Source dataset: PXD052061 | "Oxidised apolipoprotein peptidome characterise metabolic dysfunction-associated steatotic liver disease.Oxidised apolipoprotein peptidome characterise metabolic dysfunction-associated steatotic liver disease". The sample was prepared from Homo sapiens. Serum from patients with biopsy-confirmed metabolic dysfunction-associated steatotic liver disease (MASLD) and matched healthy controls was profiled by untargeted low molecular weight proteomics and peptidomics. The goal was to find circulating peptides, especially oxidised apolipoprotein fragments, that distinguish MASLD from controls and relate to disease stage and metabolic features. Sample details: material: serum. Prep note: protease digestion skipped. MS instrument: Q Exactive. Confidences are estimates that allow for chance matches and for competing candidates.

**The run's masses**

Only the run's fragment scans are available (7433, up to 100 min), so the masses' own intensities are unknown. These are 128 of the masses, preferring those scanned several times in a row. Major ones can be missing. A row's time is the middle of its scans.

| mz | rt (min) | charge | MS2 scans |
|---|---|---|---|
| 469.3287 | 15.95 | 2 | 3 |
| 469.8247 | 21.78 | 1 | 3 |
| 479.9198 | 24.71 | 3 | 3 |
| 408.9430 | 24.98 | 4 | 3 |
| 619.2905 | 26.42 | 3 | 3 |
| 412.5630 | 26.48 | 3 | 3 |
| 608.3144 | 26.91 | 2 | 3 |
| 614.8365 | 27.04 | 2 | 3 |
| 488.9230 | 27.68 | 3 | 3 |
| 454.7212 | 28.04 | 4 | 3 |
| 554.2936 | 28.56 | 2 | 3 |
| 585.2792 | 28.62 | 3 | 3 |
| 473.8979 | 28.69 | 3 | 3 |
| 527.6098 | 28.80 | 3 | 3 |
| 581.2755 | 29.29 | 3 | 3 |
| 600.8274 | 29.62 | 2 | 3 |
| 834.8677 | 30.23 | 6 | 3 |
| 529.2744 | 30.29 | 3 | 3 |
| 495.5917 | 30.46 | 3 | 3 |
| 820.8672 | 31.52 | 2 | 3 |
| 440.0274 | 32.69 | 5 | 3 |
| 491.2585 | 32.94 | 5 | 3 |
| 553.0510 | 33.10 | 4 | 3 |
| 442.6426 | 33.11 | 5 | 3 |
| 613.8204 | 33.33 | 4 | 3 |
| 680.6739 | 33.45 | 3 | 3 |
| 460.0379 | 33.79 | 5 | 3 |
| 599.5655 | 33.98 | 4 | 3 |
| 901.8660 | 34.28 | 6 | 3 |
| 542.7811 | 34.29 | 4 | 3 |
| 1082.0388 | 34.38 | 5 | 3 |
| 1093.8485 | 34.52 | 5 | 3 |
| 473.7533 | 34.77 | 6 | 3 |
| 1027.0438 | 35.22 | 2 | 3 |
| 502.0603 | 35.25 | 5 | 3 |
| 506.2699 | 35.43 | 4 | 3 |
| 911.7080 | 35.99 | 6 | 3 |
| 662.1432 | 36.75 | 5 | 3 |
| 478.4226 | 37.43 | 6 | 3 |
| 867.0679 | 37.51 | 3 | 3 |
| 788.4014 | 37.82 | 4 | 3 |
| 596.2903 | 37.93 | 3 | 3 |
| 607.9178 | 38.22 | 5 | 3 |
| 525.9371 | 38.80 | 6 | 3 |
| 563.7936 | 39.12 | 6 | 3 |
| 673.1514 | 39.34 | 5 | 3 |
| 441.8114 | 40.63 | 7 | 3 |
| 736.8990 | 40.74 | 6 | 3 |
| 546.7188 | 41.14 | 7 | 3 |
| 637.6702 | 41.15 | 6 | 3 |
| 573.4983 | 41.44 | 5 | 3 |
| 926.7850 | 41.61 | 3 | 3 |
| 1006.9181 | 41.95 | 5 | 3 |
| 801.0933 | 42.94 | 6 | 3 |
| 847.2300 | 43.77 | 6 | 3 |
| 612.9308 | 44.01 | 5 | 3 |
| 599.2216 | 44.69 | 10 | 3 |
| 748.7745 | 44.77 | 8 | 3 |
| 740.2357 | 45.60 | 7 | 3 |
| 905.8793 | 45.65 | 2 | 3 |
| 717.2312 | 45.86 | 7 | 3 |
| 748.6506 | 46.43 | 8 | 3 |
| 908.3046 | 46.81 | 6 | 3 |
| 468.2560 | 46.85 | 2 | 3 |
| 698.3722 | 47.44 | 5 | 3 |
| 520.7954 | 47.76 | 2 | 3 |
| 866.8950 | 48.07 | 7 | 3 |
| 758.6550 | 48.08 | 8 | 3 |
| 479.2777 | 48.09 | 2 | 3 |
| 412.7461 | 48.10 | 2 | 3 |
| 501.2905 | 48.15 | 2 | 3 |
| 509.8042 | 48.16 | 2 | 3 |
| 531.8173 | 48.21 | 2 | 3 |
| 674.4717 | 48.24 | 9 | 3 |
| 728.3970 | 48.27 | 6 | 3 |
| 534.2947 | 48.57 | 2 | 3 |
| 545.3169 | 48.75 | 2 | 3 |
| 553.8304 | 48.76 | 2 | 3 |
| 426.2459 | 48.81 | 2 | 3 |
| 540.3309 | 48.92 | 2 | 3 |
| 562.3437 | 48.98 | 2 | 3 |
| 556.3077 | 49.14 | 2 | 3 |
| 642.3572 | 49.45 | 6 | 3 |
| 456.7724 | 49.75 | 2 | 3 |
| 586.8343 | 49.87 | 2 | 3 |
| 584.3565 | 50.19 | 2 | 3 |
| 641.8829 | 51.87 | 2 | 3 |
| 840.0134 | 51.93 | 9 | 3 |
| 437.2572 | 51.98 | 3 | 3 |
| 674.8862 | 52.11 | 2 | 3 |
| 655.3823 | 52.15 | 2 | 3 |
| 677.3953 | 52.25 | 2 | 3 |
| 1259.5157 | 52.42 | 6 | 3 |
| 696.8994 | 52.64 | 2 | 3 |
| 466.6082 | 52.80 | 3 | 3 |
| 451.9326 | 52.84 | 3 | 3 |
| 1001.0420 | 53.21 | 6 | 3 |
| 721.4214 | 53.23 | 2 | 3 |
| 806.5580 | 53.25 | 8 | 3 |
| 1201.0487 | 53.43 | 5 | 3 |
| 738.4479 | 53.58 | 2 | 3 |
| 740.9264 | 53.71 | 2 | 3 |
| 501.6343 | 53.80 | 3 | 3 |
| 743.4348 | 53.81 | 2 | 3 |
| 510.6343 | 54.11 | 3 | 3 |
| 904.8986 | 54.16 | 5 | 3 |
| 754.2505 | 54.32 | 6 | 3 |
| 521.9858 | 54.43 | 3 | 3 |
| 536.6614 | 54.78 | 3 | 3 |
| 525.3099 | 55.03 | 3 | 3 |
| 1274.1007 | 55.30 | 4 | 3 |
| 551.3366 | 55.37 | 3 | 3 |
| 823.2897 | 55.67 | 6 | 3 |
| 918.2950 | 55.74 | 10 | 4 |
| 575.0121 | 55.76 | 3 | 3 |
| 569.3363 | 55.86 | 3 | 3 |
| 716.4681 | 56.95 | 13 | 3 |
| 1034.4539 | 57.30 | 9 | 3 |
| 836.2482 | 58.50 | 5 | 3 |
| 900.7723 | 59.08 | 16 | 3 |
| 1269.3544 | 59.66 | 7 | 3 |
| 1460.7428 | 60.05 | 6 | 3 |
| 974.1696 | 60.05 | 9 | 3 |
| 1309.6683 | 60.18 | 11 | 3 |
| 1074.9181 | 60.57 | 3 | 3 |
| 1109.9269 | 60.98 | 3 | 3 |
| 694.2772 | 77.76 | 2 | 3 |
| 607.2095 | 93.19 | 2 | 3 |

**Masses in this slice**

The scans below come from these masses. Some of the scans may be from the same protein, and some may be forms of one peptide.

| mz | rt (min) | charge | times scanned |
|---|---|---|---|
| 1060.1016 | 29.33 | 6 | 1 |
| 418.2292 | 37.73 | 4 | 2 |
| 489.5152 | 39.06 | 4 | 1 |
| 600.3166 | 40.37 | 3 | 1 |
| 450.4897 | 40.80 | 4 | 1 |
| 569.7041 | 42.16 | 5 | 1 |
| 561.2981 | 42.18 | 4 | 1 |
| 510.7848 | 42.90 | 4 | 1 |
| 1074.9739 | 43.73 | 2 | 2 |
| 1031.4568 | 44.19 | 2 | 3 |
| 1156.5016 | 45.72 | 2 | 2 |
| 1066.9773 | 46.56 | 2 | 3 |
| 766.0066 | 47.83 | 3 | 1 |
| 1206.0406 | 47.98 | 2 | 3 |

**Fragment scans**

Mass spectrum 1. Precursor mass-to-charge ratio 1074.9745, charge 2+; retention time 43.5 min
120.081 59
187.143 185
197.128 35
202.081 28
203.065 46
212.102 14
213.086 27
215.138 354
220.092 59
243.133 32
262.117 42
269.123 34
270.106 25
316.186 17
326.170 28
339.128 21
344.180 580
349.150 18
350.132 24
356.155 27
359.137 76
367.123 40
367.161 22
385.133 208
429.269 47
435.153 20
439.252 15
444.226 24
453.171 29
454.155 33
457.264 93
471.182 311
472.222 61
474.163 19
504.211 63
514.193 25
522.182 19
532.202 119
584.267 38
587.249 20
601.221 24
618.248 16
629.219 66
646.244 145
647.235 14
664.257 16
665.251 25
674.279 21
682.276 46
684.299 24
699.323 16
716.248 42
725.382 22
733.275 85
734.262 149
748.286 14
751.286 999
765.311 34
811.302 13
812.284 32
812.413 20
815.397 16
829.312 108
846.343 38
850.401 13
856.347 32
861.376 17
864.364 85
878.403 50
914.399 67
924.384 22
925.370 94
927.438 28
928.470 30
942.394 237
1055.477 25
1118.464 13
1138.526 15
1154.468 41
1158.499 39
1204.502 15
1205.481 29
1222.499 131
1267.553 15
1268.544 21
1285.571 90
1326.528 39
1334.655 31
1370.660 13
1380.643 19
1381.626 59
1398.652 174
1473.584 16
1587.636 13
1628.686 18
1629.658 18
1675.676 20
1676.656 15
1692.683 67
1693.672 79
Hits:
#1 TLEIPGNSDPNM(ox)IPDGDFNS - 99%
Source protein: Complement C4-A (C4A, P0C0L4) (or a close relative)
Peak labels:
immonium F: 120.081
a2: 187.143
b2-H2O: 197.128
y2-H2O: 202.081
y2-NH3: 203.065
int(PN): 212.102
int(DP): 213.086
b2: 215.138
y2: 220.092
int(LE): 243.133
int(FN): 262.117
int(PGN): 269.123
int(PDG): 270.106
a3: 316.186
b3-H2O: 326.170
b3: 344.180
y3-H2O: 349.150
y3-NH3: 350.132
int(PGNS): 356.155
int(PNM(ox)): 359.137
y3: 367.161
int(PDGD): 385.133
a4: 429.269
int(DGDF): 435.153
b4-H2O: 439.252
b4: 457.264
int(PGNSD): 471.182
int(PNM(ox)I): 472.222
int(DPNM(ox)): 474.163
y5-NH3: 522.182
int(PDGDF): 532.202
int(PDGDFN): 646.244
int(PNM(ox)IPD): 684.299
b7: 725.382
y7-H2O: 733.275
y7-NH3: 734.262
y7: 751.286
b8: 812.413
y8: 864.364
b9: 927.438
b11: 1138.526
y11-CH4SO: 1158.499
y11-NH3: 1205.481
y11: 1222.499
b12-H2O: 1267.553
b12-NH3: 1268.544
b12: 1285.571
b13-CH4SO: 1334.655
a13: 1370.660
b13-H2O: 1380.643
b13-NH3: 1381.626
b13: 1398.652
y16-CH4SO: 1628.686
y16: 1692.683
y16+i: 1693.672

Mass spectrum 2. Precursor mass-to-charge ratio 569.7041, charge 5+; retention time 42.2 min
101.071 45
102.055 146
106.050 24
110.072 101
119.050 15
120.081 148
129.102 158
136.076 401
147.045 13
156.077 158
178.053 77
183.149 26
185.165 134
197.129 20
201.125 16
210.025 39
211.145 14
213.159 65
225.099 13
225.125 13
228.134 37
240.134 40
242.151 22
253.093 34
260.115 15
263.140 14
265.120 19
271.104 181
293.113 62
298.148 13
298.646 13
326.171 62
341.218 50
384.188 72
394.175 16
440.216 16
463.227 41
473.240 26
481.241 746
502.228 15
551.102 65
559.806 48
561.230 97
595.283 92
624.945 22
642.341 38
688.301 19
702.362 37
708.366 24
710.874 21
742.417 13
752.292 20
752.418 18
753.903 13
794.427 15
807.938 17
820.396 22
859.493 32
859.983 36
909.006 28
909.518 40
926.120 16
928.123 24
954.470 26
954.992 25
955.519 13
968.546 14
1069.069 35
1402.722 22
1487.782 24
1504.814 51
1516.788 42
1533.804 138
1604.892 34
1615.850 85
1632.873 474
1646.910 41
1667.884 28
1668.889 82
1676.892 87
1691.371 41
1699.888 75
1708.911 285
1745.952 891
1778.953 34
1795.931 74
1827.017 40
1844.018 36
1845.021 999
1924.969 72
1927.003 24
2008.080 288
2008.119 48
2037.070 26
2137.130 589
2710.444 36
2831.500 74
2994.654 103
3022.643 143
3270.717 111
Hits:
#1 VLQIEKEGAIHREELVYELNPLDH - 99%
Source protein: Complement C4-A (C4A, P0C0L4) (or a close relative)
Peak labels:
immonium Q: 101.071
immonium E: 102.055
immonium H: 110.072
immonium Y: 136.076
y1: 156.077
int(PL-CO): 183.149
a2: 185.165
int(PL): 211.145
b2: 213.159
int(LN): 228.134
int(LQ): 242.151
y2-H2O: 253.093
int(VY): 263.140
int(YE-CO): 265.120
y2: 271.104
int(YE): 293.113
y5²⁺: 298.148
int(PLD): 326.171
b3: 341.218
y3: 384.188
int(NPLD): 440.216
y4-H2O: 463.227
y4: 481.241
y5: 595.283
y6: 708.366
b13²⁺: 752.418
b14-H2O²⁺: 807.938
b9: 968.546
b18²⁺: 1069.069
b14-NH3: 1615.850
b14: 1632.873
b15: 1745.952
b16-H2O: 1827.017
b16: 1845.021
b17: 2008.080
b18: 2137.130

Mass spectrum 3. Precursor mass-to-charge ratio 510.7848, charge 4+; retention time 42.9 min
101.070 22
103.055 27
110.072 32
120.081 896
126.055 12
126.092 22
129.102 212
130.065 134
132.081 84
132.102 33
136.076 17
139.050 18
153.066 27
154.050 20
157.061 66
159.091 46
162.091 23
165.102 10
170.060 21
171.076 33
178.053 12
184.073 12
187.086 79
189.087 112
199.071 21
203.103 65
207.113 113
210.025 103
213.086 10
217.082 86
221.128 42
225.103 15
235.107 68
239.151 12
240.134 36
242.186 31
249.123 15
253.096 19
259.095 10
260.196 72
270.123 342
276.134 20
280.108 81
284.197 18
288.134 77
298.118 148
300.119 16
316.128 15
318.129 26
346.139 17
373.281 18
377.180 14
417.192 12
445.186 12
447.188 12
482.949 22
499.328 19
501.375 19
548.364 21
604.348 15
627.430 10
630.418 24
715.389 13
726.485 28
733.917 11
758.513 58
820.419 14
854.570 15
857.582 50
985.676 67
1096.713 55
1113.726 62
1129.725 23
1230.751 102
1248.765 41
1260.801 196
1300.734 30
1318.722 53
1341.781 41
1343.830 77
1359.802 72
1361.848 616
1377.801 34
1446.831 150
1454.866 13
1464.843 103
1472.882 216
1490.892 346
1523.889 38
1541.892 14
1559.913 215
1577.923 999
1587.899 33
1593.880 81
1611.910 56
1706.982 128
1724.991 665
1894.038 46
Hits:
#1 EWFSETFQKVKEKLKI - 99%
Source protein: Apolipoprotein C-I (APOC1, P02654)
Peak labels:
immonium Q: 101.070
immonium F: 120.081
y1: 132.102
immonium W: 159.091
int(SE-CO): 189.087
int(SE-H2O): 199.071
int(FS-CO): 207.113
int(SE): 217.082
int(TF-CO): 221.128
int(FS): 235.107
y2-H2O: 242.186
int(TF): 249.123
y2: 260.196
int(FQ): 276.134
a2: 288.134
b2-H2O: 298.118
int(SET-H2O): 300.119
b2: 316.128
int(SET): 318.129
y3: 373.281
int(TFQ): 377.180
b3-H2O: 445.186
y4: 501.375
y9-H2O²⁺: 548.364
y5: 630.418
y6: 758.513
y7: 857.582
y8: 985.676
y9-NH3: 1096.713
y9: 1113.726
y10: 1260.801
y11-H2O: 1343.830
y11: 1361.848
y12-H2O: 1472.882
y12: 1490.892
y13-H2O: 1559.913
y13: 1577.923
y14-H2O: 1706.982
y14: 1724.991
y15-NH3: 1894.038

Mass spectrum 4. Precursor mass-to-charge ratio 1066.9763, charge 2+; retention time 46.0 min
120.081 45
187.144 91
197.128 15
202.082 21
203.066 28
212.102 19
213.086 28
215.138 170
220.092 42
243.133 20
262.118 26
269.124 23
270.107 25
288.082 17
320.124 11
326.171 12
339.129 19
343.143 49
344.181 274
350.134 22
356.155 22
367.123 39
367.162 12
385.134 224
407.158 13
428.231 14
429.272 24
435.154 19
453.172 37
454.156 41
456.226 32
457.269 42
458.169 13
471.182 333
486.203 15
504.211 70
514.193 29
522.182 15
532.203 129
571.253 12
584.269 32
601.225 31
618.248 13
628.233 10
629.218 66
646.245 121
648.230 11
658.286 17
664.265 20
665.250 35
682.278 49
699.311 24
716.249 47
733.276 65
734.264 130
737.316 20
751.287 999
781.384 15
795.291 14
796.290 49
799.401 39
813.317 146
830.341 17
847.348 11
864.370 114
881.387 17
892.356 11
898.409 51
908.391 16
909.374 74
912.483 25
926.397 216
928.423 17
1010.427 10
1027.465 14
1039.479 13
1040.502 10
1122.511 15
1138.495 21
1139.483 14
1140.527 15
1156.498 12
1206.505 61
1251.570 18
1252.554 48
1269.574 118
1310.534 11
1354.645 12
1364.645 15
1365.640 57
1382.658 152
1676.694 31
Compared with scan 1, this peptide measures about 16.00 Da lighter. Recurring here: that scan's b2, b3, b4, y2, y3, y7 and y8. Moved by the same mass: that scan's b12 to 1269.574, b13 to 1382.658, y11 to 1206.505, y16 to 1676.694.
Hits:
#1 TLEIPGNSDPNMIPDGDFNS - 90%
Source protein: Complement C4-A (C4A, P0C0L4) (or a close relative)
Peak labels:
immonium F: 120.081
a2: 187.144
b2-H2O: 197.128
y2-H2O: 202.082
y2-NH3: 203.066
int(PN): 212.102
int(DP): 213.086
b2: 215.138
y2: 220.092
int(LE): 243.133
int(FN): 262.118
int(PGN): 269.124
int(PDG): 270.107
int(DGD): 288.082
int(GDF): 320.124
b3-H2O: 326.171
int(PNM): 343.143
b3: 344.181
y3-NH3: 350.134
int(PGNS): 356.155
y3: 367.162
int(PDGD): 385.134
a4: 429.272
int(PNMI): 456.226
b4: 457.269
int(DPNM): 458.169
int(PGNSD): 471.182
y5-NH3: 522.182
int(PDGDF): 532.203
int(PDGDFN): 646.245
y7-H2O: 733.276
y7-NH3: 734.264
y7: 751.287
y8-NH3: 847.348
y8: 864.370
y11: 1206.505
b12-H2O: 1251.570
b12-NH3: 1252.554
b12: 1269.574
b13-H2O: 1364.645
b13-NH3: 1365.640
b13: 1382.658
y16: 1676.694

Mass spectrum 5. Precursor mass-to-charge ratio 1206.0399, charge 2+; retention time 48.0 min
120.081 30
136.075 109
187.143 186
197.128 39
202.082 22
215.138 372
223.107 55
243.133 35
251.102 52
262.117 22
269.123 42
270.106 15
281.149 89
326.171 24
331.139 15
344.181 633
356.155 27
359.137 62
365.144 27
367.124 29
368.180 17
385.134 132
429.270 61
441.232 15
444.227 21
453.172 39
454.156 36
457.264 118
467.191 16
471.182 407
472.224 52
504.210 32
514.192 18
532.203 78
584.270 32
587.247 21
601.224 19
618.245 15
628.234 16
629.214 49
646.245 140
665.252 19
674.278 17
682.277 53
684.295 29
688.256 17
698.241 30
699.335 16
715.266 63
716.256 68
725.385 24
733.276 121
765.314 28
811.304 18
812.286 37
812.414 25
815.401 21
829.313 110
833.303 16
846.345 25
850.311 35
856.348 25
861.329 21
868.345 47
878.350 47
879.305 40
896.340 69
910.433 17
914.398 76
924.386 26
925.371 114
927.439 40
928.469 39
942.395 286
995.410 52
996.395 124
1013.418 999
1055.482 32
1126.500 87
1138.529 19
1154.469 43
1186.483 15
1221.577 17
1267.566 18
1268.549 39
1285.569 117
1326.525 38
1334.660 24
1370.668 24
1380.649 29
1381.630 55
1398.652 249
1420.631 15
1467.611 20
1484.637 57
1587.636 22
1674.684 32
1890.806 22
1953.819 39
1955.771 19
Compared with scan 1, this peptide measures about 262.13 Da heavier. The peaks in common include scan 1's b3, b4, b7, b8, b9, b11, b12 and b13. Shifted by that mass: that scan's y7 to 1013.418 (y9 here), y8 to 1126.500 (y10 here), y11 to 1484.637 (y13 here).
Hits:
#1 TLEIPGNSDPNM(ox)IPDGDFNSYV - 99%
Source protein: Complement C4-A (C4A, P0C0L4) (or a close relative)
Peak labels:
immonium F: 120.081
immonium Y: 136.075
a2: 187.143
b2-H2O: 197.128
int(NS): 202.082
b2: 215.138
int(SY-CO): 223.107
int(LE): 243.133
int(SY): 251.102
int(FN): 262.117
int(PGN): 269.123
int(PDG): 270.106
y2: 281.149
b3-H2O: 326.171
b3: 344.181
int(PGNS): 356.155
int(PNM(ox)): 359.137
int(NSY): 365.144
y3: 368.180
int(PDGD): 385.134
a4: 429.270
b4: 457.264
int(PGNSD): 471.182
int(PNM(ox)I): 472.224
int(PDGDF): 532.203
int(PDGDFN): 646.245
b7: 725.385
b8: 812.414
b9: 927.439
y9-H2O: 995.410
y9-NH3: 996.395
y9: 1013.418
y10: 1126.500
b11: 1138.529
b12-CH4SO: 1221.577
b12-H2O: 1267.566
b12-NH3: 1268.549
b12: 1285.569
b13-CH4SO: 1334.660
b13-H2O: 1380.649
b13-NH3: 1381.630
b13: 1398.652
y13-CH4SO: 1420.631
y13-NH3: 1467.611
y13: 1484.637
y18-CH4SO: 1890.806

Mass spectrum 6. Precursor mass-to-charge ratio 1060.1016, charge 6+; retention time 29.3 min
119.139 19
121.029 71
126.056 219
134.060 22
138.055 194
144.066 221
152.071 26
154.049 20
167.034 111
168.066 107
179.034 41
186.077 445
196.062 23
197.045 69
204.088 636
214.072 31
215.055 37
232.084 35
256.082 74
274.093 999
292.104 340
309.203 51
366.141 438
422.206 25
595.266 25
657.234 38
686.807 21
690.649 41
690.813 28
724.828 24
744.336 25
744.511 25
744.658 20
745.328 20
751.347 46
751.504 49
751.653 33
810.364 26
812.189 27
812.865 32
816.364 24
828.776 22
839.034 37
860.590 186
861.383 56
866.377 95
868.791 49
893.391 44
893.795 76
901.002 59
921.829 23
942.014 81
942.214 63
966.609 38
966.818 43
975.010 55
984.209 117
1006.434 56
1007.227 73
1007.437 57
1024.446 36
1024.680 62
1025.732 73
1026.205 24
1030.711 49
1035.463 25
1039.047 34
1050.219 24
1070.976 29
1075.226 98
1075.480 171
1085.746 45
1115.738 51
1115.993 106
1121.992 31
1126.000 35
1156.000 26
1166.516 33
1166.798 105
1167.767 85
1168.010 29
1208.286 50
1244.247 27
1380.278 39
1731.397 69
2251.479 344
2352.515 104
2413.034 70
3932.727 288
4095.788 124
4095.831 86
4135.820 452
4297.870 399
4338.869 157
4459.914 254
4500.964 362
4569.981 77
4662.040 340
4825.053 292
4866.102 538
Hits: unassigned

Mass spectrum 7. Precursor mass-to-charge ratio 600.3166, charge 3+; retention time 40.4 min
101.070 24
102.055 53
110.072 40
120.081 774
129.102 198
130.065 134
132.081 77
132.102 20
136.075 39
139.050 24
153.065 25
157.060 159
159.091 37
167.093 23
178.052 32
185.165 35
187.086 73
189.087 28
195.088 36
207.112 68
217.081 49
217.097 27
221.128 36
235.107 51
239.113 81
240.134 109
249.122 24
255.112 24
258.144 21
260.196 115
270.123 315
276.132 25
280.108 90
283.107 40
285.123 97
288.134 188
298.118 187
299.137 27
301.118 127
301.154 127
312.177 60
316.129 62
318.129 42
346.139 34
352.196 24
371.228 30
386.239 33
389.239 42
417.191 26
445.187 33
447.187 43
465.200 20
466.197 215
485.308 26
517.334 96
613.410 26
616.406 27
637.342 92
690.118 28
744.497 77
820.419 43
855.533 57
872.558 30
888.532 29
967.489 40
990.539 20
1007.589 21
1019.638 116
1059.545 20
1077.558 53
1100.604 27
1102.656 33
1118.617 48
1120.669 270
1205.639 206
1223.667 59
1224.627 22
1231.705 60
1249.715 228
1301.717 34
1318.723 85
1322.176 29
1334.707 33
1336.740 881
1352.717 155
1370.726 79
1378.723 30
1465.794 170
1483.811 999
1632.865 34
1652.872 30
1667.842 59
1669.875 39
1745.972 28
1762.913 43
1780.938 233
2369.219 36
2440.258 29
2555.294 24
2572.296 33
Relative to scan 3, this peptide measures about 241.18 Da lighter. Shared peaks include scan 3's b2, y1 and y2. Moved by the same mass: scan 3's y5 to 389.239 (y3 here), y6 to 517.334 (y4 here), y7 to 616.406 (y5 here), y8 to 744.497 (y6 here), y9 to 872.558 (y7 here).
Hits:
#1 EWFSETFQKVKEKL - 99%
Source protein: Apolipoprotein C-I (APOC1, P02654)
Peak labels:
immonium Q: 101.070
a1: 102.055
immonium F: 120.081
y1: 132.102
immonium W: 159.091
int(SE-CO): 189.087
int(FS-CO): 207.112
int(SE): 217.081
int(FS-H2O): 217.097
int(TF-CO): 221.128
int(FS): 235.107
int(KE-H2O): 240.134
int(TF): 249.122
int(KE): 258.144
y2: 260.196
int(FQ): 276.132
a2: 288.134
b2-H2O: 298.118
b2: 316.129
int(SET): 318.129
y3-H2O: 371.228
int(KEK): 386.239
y3: 389.239
b3-H2O: 445.187
int(FSET): 465.200
int(KVKE): 485.308
y4: 517.334
y5: 616.406
y6: 744.497
y7-NH3: 855.533
y7: 872.558
y9-H2O: 1102.656
y9: 1120.669
y10-H2O: 1231.705
y10: 1249.715
y11-H2O: 1318.723
y11: 1336.740
y12-H2O: 1465.794
y12: 1483.811
y13-NH3: 1652.872
b13: 1667.842

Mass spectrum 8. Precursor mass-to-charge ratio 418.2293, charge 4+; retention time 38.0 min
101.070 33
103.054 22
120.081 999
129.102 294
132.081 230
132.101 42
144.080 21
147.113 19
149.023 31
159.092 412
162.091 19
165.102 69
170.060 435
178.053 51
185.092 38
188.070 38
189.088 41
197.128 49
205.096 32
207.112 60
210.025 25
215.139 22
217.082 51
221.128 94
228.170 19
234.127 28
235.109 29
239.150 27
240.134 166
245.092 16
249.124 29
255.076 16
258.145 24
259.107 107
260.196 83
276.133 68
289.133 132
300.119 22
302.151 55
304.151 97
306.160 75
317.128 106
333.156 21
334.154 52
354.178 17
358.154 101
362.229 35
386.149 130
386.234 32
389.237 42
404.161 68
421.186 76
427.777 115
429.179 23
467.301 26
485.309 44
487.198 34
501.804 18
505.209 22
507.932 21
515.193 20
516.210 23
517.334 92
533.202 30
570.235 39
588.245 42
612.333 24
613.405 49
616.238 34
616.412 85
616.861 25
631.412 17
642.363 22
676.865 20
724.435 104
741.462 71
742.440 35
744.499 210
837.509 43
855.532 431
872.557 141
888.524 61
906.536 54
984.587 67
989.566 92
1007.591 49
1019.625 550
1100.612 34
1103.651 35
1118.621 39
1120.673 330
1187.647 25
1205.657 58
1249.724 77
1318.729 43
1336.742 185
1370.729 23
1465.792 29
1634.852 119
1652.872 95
Against scan 7, this peptide measures about 129.04 Da lighter. Recurring here: scan 7's y2, y3, y4, y6, y7, y9, y10 and y11.
Hits:
#1 WFSETFQKVKEKL - 99%
Source protein: Apolipoprotein C-I (APOC1, P02654)
Peak labels:
immonium Q: 101.070
immonium F: 120.081
y1: 132.101
immonium W: 159.092
int(SE-CO): 189.088
int(FS-CO): 207.112
int(SE): 217.082
int(TF-CO): 221.128
int(KV): 228.170
int(FS): 235.109
int(KE-H2O): 240.134
int(TF): 249.124
int(KE): 258.145
y2: 260.196
int(FQ): 276.133
a2: 306.160
b2: 334.154
y3: 389.237
b3: 421.186
y7-H2O²⁺: 427.777
int(KVKE): 485.309
y8-NH3²⁺: 501.804
y4: 517.334
y6: 744.499
y7-NH3: 855.532
y7: 872.557
y8: 1019.625
y9-NH3: 1103.651
y9: 1120.673
y10: 1249.724
y11-H2O: 1318.729
y11: 1336.742
y12-H2O: 1465.792

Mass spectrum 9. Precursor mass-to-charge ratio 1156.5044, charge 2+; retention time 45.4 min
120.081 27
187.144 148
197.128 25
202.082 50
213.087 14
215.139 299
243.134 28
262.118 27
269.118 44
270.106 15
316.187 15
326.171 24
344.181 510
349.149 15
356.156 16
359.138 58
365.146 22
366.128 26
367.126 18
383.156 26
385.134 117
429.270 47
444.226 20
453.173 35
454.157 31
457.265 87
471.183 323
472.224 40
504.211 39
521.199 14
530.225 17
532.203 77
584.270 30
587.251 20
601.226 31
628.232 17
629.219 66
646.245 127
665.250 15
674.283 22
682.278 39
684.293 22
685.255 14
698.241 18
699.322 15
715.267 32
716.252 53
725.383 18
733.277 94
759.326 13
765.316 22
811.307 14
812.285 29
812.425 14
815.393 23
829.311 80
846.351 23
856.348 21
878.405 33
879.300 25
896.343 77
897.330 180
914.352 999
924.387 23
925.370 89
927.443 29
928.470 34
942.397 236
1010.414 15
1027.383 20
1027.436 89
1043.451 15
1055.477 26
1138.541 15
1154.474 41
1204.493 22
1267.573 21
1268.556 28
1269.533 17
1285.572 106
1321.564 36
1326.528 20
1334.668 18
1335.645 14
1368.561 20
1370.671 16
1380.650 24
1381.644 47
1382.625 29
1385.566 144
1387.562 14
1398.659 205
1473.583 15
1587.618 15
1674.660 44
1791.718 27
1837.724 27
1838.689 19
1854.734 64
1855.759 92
Relative to scan 5, this peptide measures about 99.07 Da lighter. Recurring here: scan 5's b2, b3, b4, b7, b9, b11, b12 and b13. Shifted by that mass: that scan's y9 to 914.352 (y8 here), y10 to 1027.436 (y9 here), y13 to 1385.566 (y12 here).
Hits:
#1 TLEIPGNSDPNM(ox)IPDGDFNSY - 99%
Source protein: Complement C4-A (C4A, P0C0L4) (or a close relative)
Peak labels:
immonium F: 120.081
a2: 187.144
b2-H2O: 197.128
int(NS): 202.082
int(DP): 213.087
b2: 215.139
int(LE): 243.134
int(FN): 262.118
int(PDG): 270.106
a3: 316.187
b3-H2O: 326.171
b3: 344.181
int(FNS): 349.149
int(PGNS): 356.156
int(PNM(ox)): 359.138
y3-H2O: 365.146
y3-NH3: 366.128
y3: 383.156
int(PDGD): 385.134
a4: 429.270
b4: 457.265
int(PGNSD): 471.183
int(PNM(ox)I): 472.224
y4: 530.225
int(PDGDF): 532.203
int(PDGDFN): 646.245
b7: 725.383
y8-H2O: 896.343
y8-NH3: 897.330
y8: 914.352
b9: 927.443
y9-NH3: 1010.414
y9: 1027.436
b11: 1138.541
b12-H2O: 1267.573
b12-NH3: 1268.556
b12: 1285.572
y12-CH4SO: 1321.564
b13-CH4SO: 1334.668
a13: 1370.671
b13-H2O: 1380.650
y12: 1385.566
b13: 1398.659
y14: 1587.618
y17-H2O: 1837.724
y17: 1855.759

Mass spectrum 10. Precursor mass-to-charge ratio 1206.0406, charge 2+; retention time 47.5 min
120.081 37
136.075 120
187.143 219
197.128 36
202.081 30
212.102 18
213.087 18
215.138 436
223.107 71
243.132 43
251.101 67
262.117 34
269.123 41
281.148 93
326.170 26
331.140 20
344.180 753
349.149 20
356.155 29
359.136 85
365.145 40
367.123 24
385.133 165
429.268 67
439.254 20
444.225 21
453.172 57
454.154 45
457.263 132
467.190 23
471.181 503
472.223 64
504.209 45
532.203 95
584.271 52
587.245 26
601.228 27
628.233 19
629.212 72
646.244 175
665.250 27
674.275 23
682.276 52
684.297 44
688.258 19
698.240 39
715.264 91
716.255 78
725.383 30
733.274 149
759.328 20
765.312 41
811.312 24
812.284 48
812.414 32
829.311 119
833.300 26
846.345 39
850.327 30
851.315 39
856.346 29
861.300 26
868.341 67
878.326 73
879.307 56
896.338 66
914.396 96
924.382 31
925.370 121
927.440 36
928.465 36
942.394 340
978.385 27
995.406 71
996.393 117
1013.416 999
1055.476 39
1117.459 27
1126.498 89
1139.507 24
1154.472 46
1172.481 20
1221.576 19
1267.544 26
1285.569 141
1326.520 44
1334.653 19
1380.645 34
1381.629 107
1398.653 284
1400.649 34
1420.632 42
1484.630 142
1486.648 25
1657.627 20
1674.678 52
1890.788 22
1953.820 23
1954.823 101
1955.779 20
The same precursor as scan 5. Recurring here: scan 5's b8, b9, b12, b13, y2, y9, y10 and y13.
Hits:
#1 TLEIPGNSDPNM(ox)IPDGDFNSYV - 90%
Source protein: Complement C4-A (C4A, P0C0L4) (or a close relative)
Peak labels:
immonium F: 120.081
immonium Y: 136.075
a2: 187.143
b2-H2O: 197.128
int(NS): 202.081
int(PN): 212.102
int(DP): 213.087
b2: 215.138
int(SY-CO): 223.107
int(LE): 243.132
int(SY): 251.101
int(FN): 262.117
int(PGN): 269.123
y2: 281.148
b3-H2O: 326.170
int(FNS-H2O): 331.140
b3: 344.180
int(FNS): 349.149
int(PGNS): 356.155
int(PNM(ox)): 359.136
int(NSY): 365.145
int(PDGD): 385.133
a4: 429.268
b4-H2O: 439.254
b4: 457.263
int(PGNSD): 471.181
int(PNM(ox)I): 472.223
int(PDGDF): 532.203
int(PDGDFN): 646.244
int(PNM(ox)IPD): 684.297
b7: 725.383
b8: 812.414
b9: 927.440
y9-H2O: 995.406
y9-NH3: 996.393
y9: 1013.416
y10: 1126.498
b12-CH4SO: 1221.576
b12: 1285.569
b13-CH4SO: 1334.653
b13-H2O: 1380.645
b13-NH3: 1381.629
b13: 1398.653
y13-CH4SO: 1420.632
y13: 1484.630
y18: 1954.823

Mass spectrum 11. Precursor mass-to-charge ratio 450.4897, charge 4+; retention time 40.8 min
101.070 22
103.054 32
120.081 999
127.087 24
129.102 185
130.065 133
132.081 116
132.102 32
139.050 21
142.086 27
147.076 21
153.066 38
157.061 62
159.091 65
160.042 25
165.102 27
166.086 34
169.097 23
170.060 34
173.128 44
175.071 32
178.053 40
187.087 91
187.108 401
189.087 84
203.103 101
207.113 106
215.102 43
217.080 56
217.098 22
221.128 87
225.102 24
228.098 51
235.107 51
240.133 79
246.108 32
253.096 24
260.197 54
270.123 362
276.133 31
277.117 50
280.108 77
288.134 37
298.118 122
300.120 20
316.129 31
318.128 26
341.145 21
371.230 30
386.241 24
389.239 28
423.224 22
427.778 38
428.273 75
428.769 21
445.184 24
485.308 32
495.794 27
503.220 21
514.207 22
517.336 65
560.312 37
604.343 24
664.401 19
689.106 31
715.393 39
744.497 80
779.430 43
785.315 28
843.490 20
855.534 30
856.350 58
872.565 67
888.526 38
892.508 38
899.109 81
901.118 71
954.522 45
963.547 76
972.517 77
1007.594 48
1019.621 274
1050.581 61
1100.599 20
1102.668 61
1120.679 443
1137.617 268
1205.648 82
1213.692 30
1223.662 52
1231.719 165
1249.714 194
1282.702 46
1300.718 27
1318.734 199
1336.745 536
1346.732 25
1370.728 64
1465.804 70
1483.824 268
Same neutral mass as scan 7, at another charge and at about the same time. Recurring here: scan 7's y2, y3, y4, y6, y9, y10, y11 and y12.
Hits:
#1 EWFSETFQKVKEKL - 99%
Source protein: Apolipoprotein C-I (APOC1, P02654)
Peak labels:
immonium Q: 101.070
immonium F: 120.081
y1: 132.102
immonium W: 159.091
int(SE-CO): 189.087
int(FS-CO): 207.113
int(SE): 217.080
int(FS-H2O): 217.098
int(FS): 235.107
y2: 260.197
int(FQ): 276.133
a2: 288.134
b2-H2O: 298.118
int(SET-H2O): 300.120
b2: 316.129
int(SET): 318.128
y3-H2O: 371.230
int(KEK): 386.241
y3: 389.239
y7-H2O²⁺: 427.778
y7-NH3²⁺: 428.273
b3-H2O: 445.184
int(KVKE): 485.308
y4: 517.336
y6: 744.497
y7-NH3: 855.534
y8: 1019.621
y9-H2O: 1102.668
y9: 1120.679
y10: 1249.714
y11-H2O: 1318.734
y11: 1336.745
y12-H2O: 1465.804
y12: 1483.824

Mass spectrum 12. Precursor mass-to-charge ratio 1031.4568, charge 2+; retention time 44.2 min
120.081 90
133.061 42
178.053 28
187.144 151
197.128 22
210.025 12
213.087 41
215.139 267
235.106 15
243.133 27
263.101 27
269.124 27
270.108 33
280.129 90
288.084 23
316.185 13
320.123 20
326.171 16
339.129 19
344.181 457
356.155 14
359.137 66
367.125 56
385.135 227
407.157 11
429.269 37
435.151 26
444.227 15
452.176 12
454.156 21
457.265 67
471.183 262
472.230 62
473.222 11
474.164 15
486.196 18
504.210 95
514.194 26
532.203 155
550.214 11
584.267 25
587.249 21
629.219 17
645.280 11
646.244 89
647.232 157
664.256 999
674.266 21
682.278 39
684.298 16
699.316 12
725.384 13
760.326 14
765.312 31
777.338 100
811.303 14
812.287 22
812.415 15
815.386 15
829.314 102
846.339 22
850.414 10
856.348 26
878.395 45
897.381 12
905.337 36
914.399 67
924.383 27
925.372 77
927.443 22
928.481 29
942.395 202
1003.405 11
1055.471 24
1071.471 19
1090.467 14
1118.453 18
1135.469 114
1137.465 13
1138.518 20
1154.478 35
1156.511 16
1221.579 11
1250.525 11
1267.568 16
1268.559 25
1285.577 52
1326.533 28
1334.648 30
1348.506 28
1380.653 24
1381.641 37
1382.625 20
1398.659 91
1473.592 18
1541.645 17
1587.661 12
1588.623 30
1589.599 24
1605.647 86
Compared with scan 1, the neutral mass is about 87.04 Da lighter. Recurring here: that scan's b2, b3, b4, b7, b8, b9, b12 and b13. Shifted by that mass: that scan's y2 to 133.061 (y1 here), y3 to 280.129 (y2 here), y7 to 664.256 (y6 here), y8 to 777.338 (y7 here), y11 to 1135.469 (y10 here).
Hits:
#1 TLEIPGNSDPNM(ox)IPDGDFN - 99%
Source protein: Complement C4-A (C4A, P0C0L4) (or a close relative)
Peak labels:
immonium F: 120.081
y1: 133.061
a2: 187.144
b2-H2O: 197.128
int(DP): 213.087
b2: 215.139
int(LE): 243.133
y2-NH3: 263.101
int(PGN): 269.124
int(PDG): 270.108
y2: 280.129
int(DGD): 288.084
a3: 316.185
int(GDF): 320.123
b3-H2O: 326.171
b3: 344.181
int(PGNS): 356.155
int(PNM(ox)): 359.137
int(PDGD): 385.135
a4: 429.269
y4-NH3: 435.151
y4: 452.176
b4: 457.265
int(PGNSD): 471.183
int(DPNM(ox)): 474.164
int(PDGDF): 532.203
y6-H2O: 646.244
y6-NH3: 647.232
y6: 664.256
int(PNM(ox)IPD): 684.298
b7: 725.384
y7: 777.338
b8: 812.415
y8: 924.383
b9: 927.443
y10-CH4SO: 1071.471
y10-NH3: 1118.453
y10: 1135.469
b12-CH4SO: 1221.579
b12-H2O: 1267.568
b12-NH3: 1268.559
b12: 1285.577
b13-H2O: 1380.653
b13-NH3: 1381.641
b13: 1398.659
y15-CH4SO: 1541.645
y15-NH3: 1588.623
y15: 1605.647

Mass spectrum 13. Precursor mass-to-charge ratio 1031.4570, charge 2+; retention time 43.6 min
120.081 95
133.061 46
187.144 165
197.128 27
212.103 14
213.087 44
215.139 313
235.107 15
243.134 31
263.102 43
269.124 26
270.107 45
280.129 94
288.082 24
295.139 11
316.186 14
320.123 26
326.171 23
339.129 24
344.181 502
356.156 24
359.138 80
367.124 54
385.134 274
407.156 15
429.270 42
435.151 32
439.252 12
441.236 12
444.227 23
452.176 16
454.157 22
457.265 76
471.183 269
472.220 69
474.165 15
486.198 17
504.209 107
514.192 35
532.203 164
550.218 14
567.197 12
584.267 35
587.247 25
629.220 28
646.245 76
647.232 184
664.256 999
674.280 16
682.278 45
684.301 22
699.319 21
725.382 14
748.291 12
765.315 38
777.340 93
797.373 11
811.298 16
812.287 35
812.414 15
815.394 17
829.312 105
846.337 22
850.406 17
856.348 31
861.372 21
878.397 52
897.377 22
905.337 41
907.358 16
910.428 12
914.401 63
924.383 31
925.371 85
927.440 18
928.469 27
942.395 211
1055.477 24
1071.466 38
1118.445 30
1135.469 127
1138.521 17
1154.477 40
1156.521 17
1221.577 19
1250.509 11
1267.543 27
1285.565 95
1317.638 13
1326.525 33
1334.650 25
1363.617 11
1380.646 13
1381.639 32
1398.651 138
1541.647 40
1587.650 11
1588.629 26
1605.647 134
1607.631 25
Same precursor as scan 12. The peaks in common include that scan's y1, y2, y4, y6, y7, y8, y10 and y15.
Hits:
#1 TLEIPGNSDPNM(ox)IPDGDFN - 99%
Source protein: Complement C4-A (C4A, P0C0L4) (or a close relative)
Peak labels:
immonium F: 120.081
y1: 133.061
a2: 187.144
b2-H2O: 197.128
int(PN): 212.103
int(DP): 213.087
b2: 215.139
int(LE): 243.134
y2-NH3: 263.102
int(PGN): 269.124
int(PDG): 270.107
y2: 280.129
int(DGD): 288.082
a3: 316.186
int(GDF): 320.123
b3-H2O: 326.171
b3: 344.181
int(PGNS): 356.156
int(PNM(ox)): 359.138
int(PDGD): 385.134
a4: 429.270
y4-NH3: 435.151
b4-H2O: 439.252
y4: 452.176
b4: 457.265
int(PGNSD): 471.183
int(PNM(ox)I): 472.220
int(DPNM(ox)): 474.165
int(PDGDF): 532.203
y6-H2O: 646.245
y6-NH3: 647.232
y6: 664.256
int(PNM(ox)IPD): 684.301
b7: 725.382
y7: 777.340
b8: 812.414
y8: 924.383
b9: 927.440
y10-CH4SO: 1071.466
y10-NH3: 1118.445
y10: 1135.469
b12-CH4SO: 1221.577
b12: 1285.565
b13-CH4SO: 1334.650
b13-H2O: 1380.646
b13-NH3: 1381.639
b13: 1398.651
y15-CH4SO: 1541.647
y15-NH3: 1588.629
y15: 1605.647

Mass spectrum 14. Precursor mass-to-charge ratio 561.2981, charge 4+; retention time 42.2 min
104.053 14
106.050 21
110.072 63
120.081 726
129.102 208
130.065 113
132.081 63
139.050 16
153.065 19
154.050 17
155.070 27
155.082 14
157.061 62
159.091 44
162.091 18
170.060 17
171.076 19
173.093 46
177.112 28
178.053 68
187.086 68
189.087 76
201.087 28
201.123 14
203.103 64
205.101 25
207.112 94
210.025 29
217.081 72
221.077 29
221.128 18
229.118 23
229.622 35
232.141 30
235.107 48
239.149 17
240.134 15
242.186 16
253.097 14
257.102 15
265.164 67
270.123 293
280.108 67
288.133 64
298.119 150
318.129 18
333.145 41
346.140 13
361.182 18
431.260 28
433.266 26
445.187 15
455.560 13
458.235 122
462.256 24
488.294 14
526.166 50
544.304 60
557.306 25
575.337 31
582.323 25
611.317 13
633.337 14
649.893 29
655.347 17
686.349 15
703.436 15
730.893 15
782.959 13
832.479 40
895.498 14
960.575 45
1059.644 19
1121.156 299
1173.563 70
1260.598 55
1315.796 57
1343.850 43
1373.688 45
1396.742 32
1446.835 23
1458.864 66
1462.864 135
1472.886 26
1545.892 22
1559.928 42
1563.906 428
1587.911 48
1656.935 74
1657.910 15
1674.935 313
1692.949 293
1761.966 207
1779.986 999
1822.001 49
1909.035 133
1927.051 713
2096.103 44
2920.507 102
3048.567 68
Against scan 3, the neutral mass is about 202.05 Da heavier. Moved by the same mass: scan 3's y2 to 462.256 (y4 here), y3 to 575.337 (y5 here), y4 to 703.436 (y6 here), y5 to 832.479 (y7 here), y6 to 960.575 (y8 here).
Hits:
#1 EWFSETFQKVKEKLKIDS - 99%
Source protein: Apolipoprotein C-I (APOC1, P02654)
Peak labels:
y1: 106.050
immonium F: 120.081
immonium W: 159.091
int(SE-CO): 189.087
int(ID-CO): 201.123
int(FS-CO): 207.112
int(SE): 217.081
y2: 221.077
int(ID): 229.118
int(FS): 235.107
int(KL): 242.186
a2: 288.133
b2-H2O: 298.119
int(SET): 318.129
b3-H2O: 445.187
y4: 462.256
y12³⁺: 488.294
y5: 575.337
y11-NH3²⁺: 649.893
y6: 703.436
y7: 832.479
y8: 960.575
y9: 1059.644
y11: 1315.796
y12: 1462.864
y13-H2O: 1545.892
y13: 1563.906
y14-H2O: 1674.935
y14: 1692.949
y15-H2O: 1761.966
y15: 1779.986
b15: 1909.035
y16: 1927.051
y17-NH3: 2096.103

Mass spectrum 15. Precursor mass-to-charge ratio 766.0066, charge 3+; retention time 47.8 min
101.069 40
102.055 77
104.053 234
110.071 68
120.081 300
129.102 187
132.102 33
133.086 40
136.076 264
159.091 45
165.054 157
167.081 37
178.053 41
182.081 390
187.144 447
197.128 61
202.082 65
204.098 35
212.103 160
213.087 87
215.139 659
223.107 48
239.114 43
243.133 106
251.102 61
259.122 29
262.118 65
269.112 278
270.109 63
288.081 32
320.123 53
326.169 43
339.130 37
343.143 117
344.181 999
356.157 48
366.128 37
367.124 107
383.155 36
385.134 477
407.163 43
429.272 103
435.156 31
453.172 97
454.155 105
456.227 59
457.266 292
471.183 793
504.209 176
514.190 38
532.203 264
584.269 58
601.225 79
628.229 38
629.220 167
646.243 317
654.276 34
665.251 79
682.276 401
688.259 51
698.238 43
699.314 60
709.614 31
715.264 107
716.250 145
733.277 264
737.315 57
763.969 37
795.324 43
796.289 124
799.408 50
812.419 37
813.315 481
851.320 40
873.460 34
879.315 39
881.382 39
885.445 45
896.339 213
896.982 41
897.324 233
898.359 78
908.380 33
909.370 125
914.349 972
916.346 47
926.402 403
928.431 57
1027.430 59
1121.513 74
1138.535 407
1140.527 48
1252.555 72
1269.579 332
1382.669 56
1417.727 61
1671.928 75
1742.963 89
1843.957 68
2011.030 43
Relative to scan 9, the neutral mass is about 16.00 Da lighter. The peaks in common include scan 9's b2, b3, b4, b11, y3, y8 and y9. Shifted by that mass: that scan's b12 to 1269.579, b13 to 1382.669.
Hits:
#1 TLEIPGNSDPNMIPDGDFNSY - 99%
Source protein: Complement C4-A (C4A, P0C0L4) (or a close relative)
Peak labels:
immonium E: 102.055
immonium M: 104.053
immonium F: 120.081
immonium Y: 136.076
y1: 182.081
a2: 187.144
b2-H2O: 197.128
int(NS): 202.082
int(PN): 212.103
int(DP): 213.087
b2: 215.139
int(LE): 243.133
y2-H2O: 251.102
int(FN): 262.118
y2: 269.112
int(PDG): 270.109
int(DGD): 288.081
int(GDF): 320.123
b3-H2O: 326.169
int(PNM): 343.143
b3: 344.181
int(PGNS): 356.157
y3-NH3: 366.128
y3: 383.155
int(PDGD): 385.134
a4: 429.272
int(PNMI): 456.227
b4: 457.266
int(PGNSD): 471.183
int(PDGDF): 532.203
y5-NH3: 628.229
int(PDGDFN): 646.243
b8: 812.419
y8-H2O: 896.339
y8-NH3: 897.324
y8: 914.349
y9: 1027.430
b11-NH3: 1121.513
b11: 1138.535
b12-NH3: 1252.555
b12: 1269.579
b13: 1382.669

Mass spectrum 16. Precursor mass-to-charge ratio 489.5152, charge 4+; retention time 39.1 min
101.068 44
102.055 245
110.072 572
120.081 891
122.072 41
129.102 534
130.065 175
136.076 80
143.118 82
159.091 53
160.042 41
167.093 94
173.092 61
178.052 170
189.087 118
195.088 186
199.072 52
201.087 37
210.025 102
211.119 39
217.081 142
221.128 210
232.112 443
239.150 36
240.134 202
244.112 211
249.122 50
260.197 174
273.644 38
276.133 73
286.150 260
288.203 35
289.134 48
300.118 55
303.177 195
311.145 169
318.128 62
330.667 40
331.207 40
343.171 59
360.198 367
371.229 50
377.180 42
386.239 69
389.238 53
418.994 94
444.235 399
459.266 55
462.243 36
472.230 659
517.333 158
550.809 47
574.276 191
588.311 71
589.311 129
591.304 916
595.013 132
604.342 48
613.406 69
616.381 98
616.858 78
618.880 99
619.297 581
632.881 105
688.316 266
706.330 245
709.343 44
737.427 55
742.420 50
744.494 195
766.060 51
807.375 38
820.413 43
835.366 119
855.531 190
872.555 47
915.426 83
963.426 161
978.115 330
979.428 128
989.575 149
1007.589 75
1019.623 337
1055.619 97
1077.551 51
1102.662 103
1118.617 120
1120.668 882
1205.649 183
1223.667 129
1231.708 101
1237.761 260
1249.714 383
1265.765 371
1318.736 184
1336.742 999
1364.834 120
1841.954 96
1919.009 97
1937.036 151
Compared with scan 11, the neutral mass is about 156.10 Da heavier. Shared peaks include scan 11's y2, y3, y4, y6, y8, y9, y10 and y11. Moved by the same mass: scan 11's b2 to 472.230 (b3 here).
Hits:
#1 REWFSETFQKVKEKL - 99%
Source protein: Apolipoprotein C-I (APOC1, P02654)
Peak labels:
immonium E: 102.055
immonium F: 120.081
immonium W: 159.091
int(SE-CO): 189.087
int(SE-H2O): 199.072
int(SE): 217.081
int(TF-CO): 221.128
int(TF): 249.122
y2: 260.197
int(FQ): 276.133
b2: 286.150
int(SET-H2O): 300.118
int(SET): 318.128
y3-H2O: 371.229
int(TFQ): 377.180
int(KEK): 386.239
y3: 389.238
a3: 444.235
b3: 472.230
y4: 517.333
a4: 591.304
b4: 619.297
b5-H2O: 688.316
b5: 706.330
y6: 744.494
a6: 807.375
b6: 835.366
y7-NH3: 855.531
y7: 872.555
y8: 1019.623
y9-H2O: 1102.662
y9: 1120.668
y10-H2O: 1231.708
y10: 1249.714
y11-H2O: 1318.736
y11: 1336.742

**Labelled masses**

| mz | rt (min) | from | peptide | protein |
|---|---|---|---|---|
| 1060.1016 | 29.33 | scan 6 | unknown | - |
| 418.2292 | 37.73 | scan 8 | WFSETFQKVKEKL | APOC1 |
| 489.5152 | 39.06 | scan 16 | REWFSETFQKVKEKL | APOC1 |
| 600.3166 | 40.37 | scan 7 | EWFSETFQKVKEKL | APOC1 |
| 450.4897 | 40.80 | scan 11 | EWFSETFQKVKEKL | APOC1 |
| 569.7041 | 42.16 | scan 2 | VLQIEKEGAIHREELVYELNPLDH | C4A (or a close relative) |
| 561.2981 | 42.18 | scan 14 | EWFSETFQKVKEKLKIDS | APOC1 |
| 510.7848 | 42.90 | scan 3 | EWFSETFQKVKEKLKI | APOC1 |
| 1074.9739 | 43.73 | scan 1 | TLEIPGNSDPNM(ox)IPDGDFNS | C4A (or a close relative) |
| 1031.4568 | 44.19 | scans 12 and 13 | TLEIPGNSDPNM(ox)IPDGDFN | C4A (or a close relative) |
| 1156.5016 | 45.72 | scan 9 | TLEIPGNSDPNM(ox)IPDGDFNSY | C4A (or a close relative) |
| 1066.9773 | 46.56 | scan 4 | TLEIPGNSDPNMIPDGDFNS | C4A (or a close relative) |
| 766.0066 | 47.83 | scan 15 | TLEIPGNSDPNMIPDGDFNSY | C4A (or a close relative) |
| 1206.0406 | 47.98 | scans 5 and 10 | TLEIPGNSDPNM(ox)IPDGDFNSYV | C4A (or a close relative) |

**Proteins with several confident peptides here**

- Scans 1, 2, 4, 5, 9, 10, 12, 13 and 15: 5 peptides of Complement C4-A (C4A, P0C0L4). These scans cover residues 930-953 and 957-978 of its 1744 residues. Each could also come from a close relative.
- Scans 3, 7, 8, 11, 14 and 16: 5 peptides of Apolipoprotein C-I (APOC1, P02654). These scans cover residues 65-83 of its 83 residues.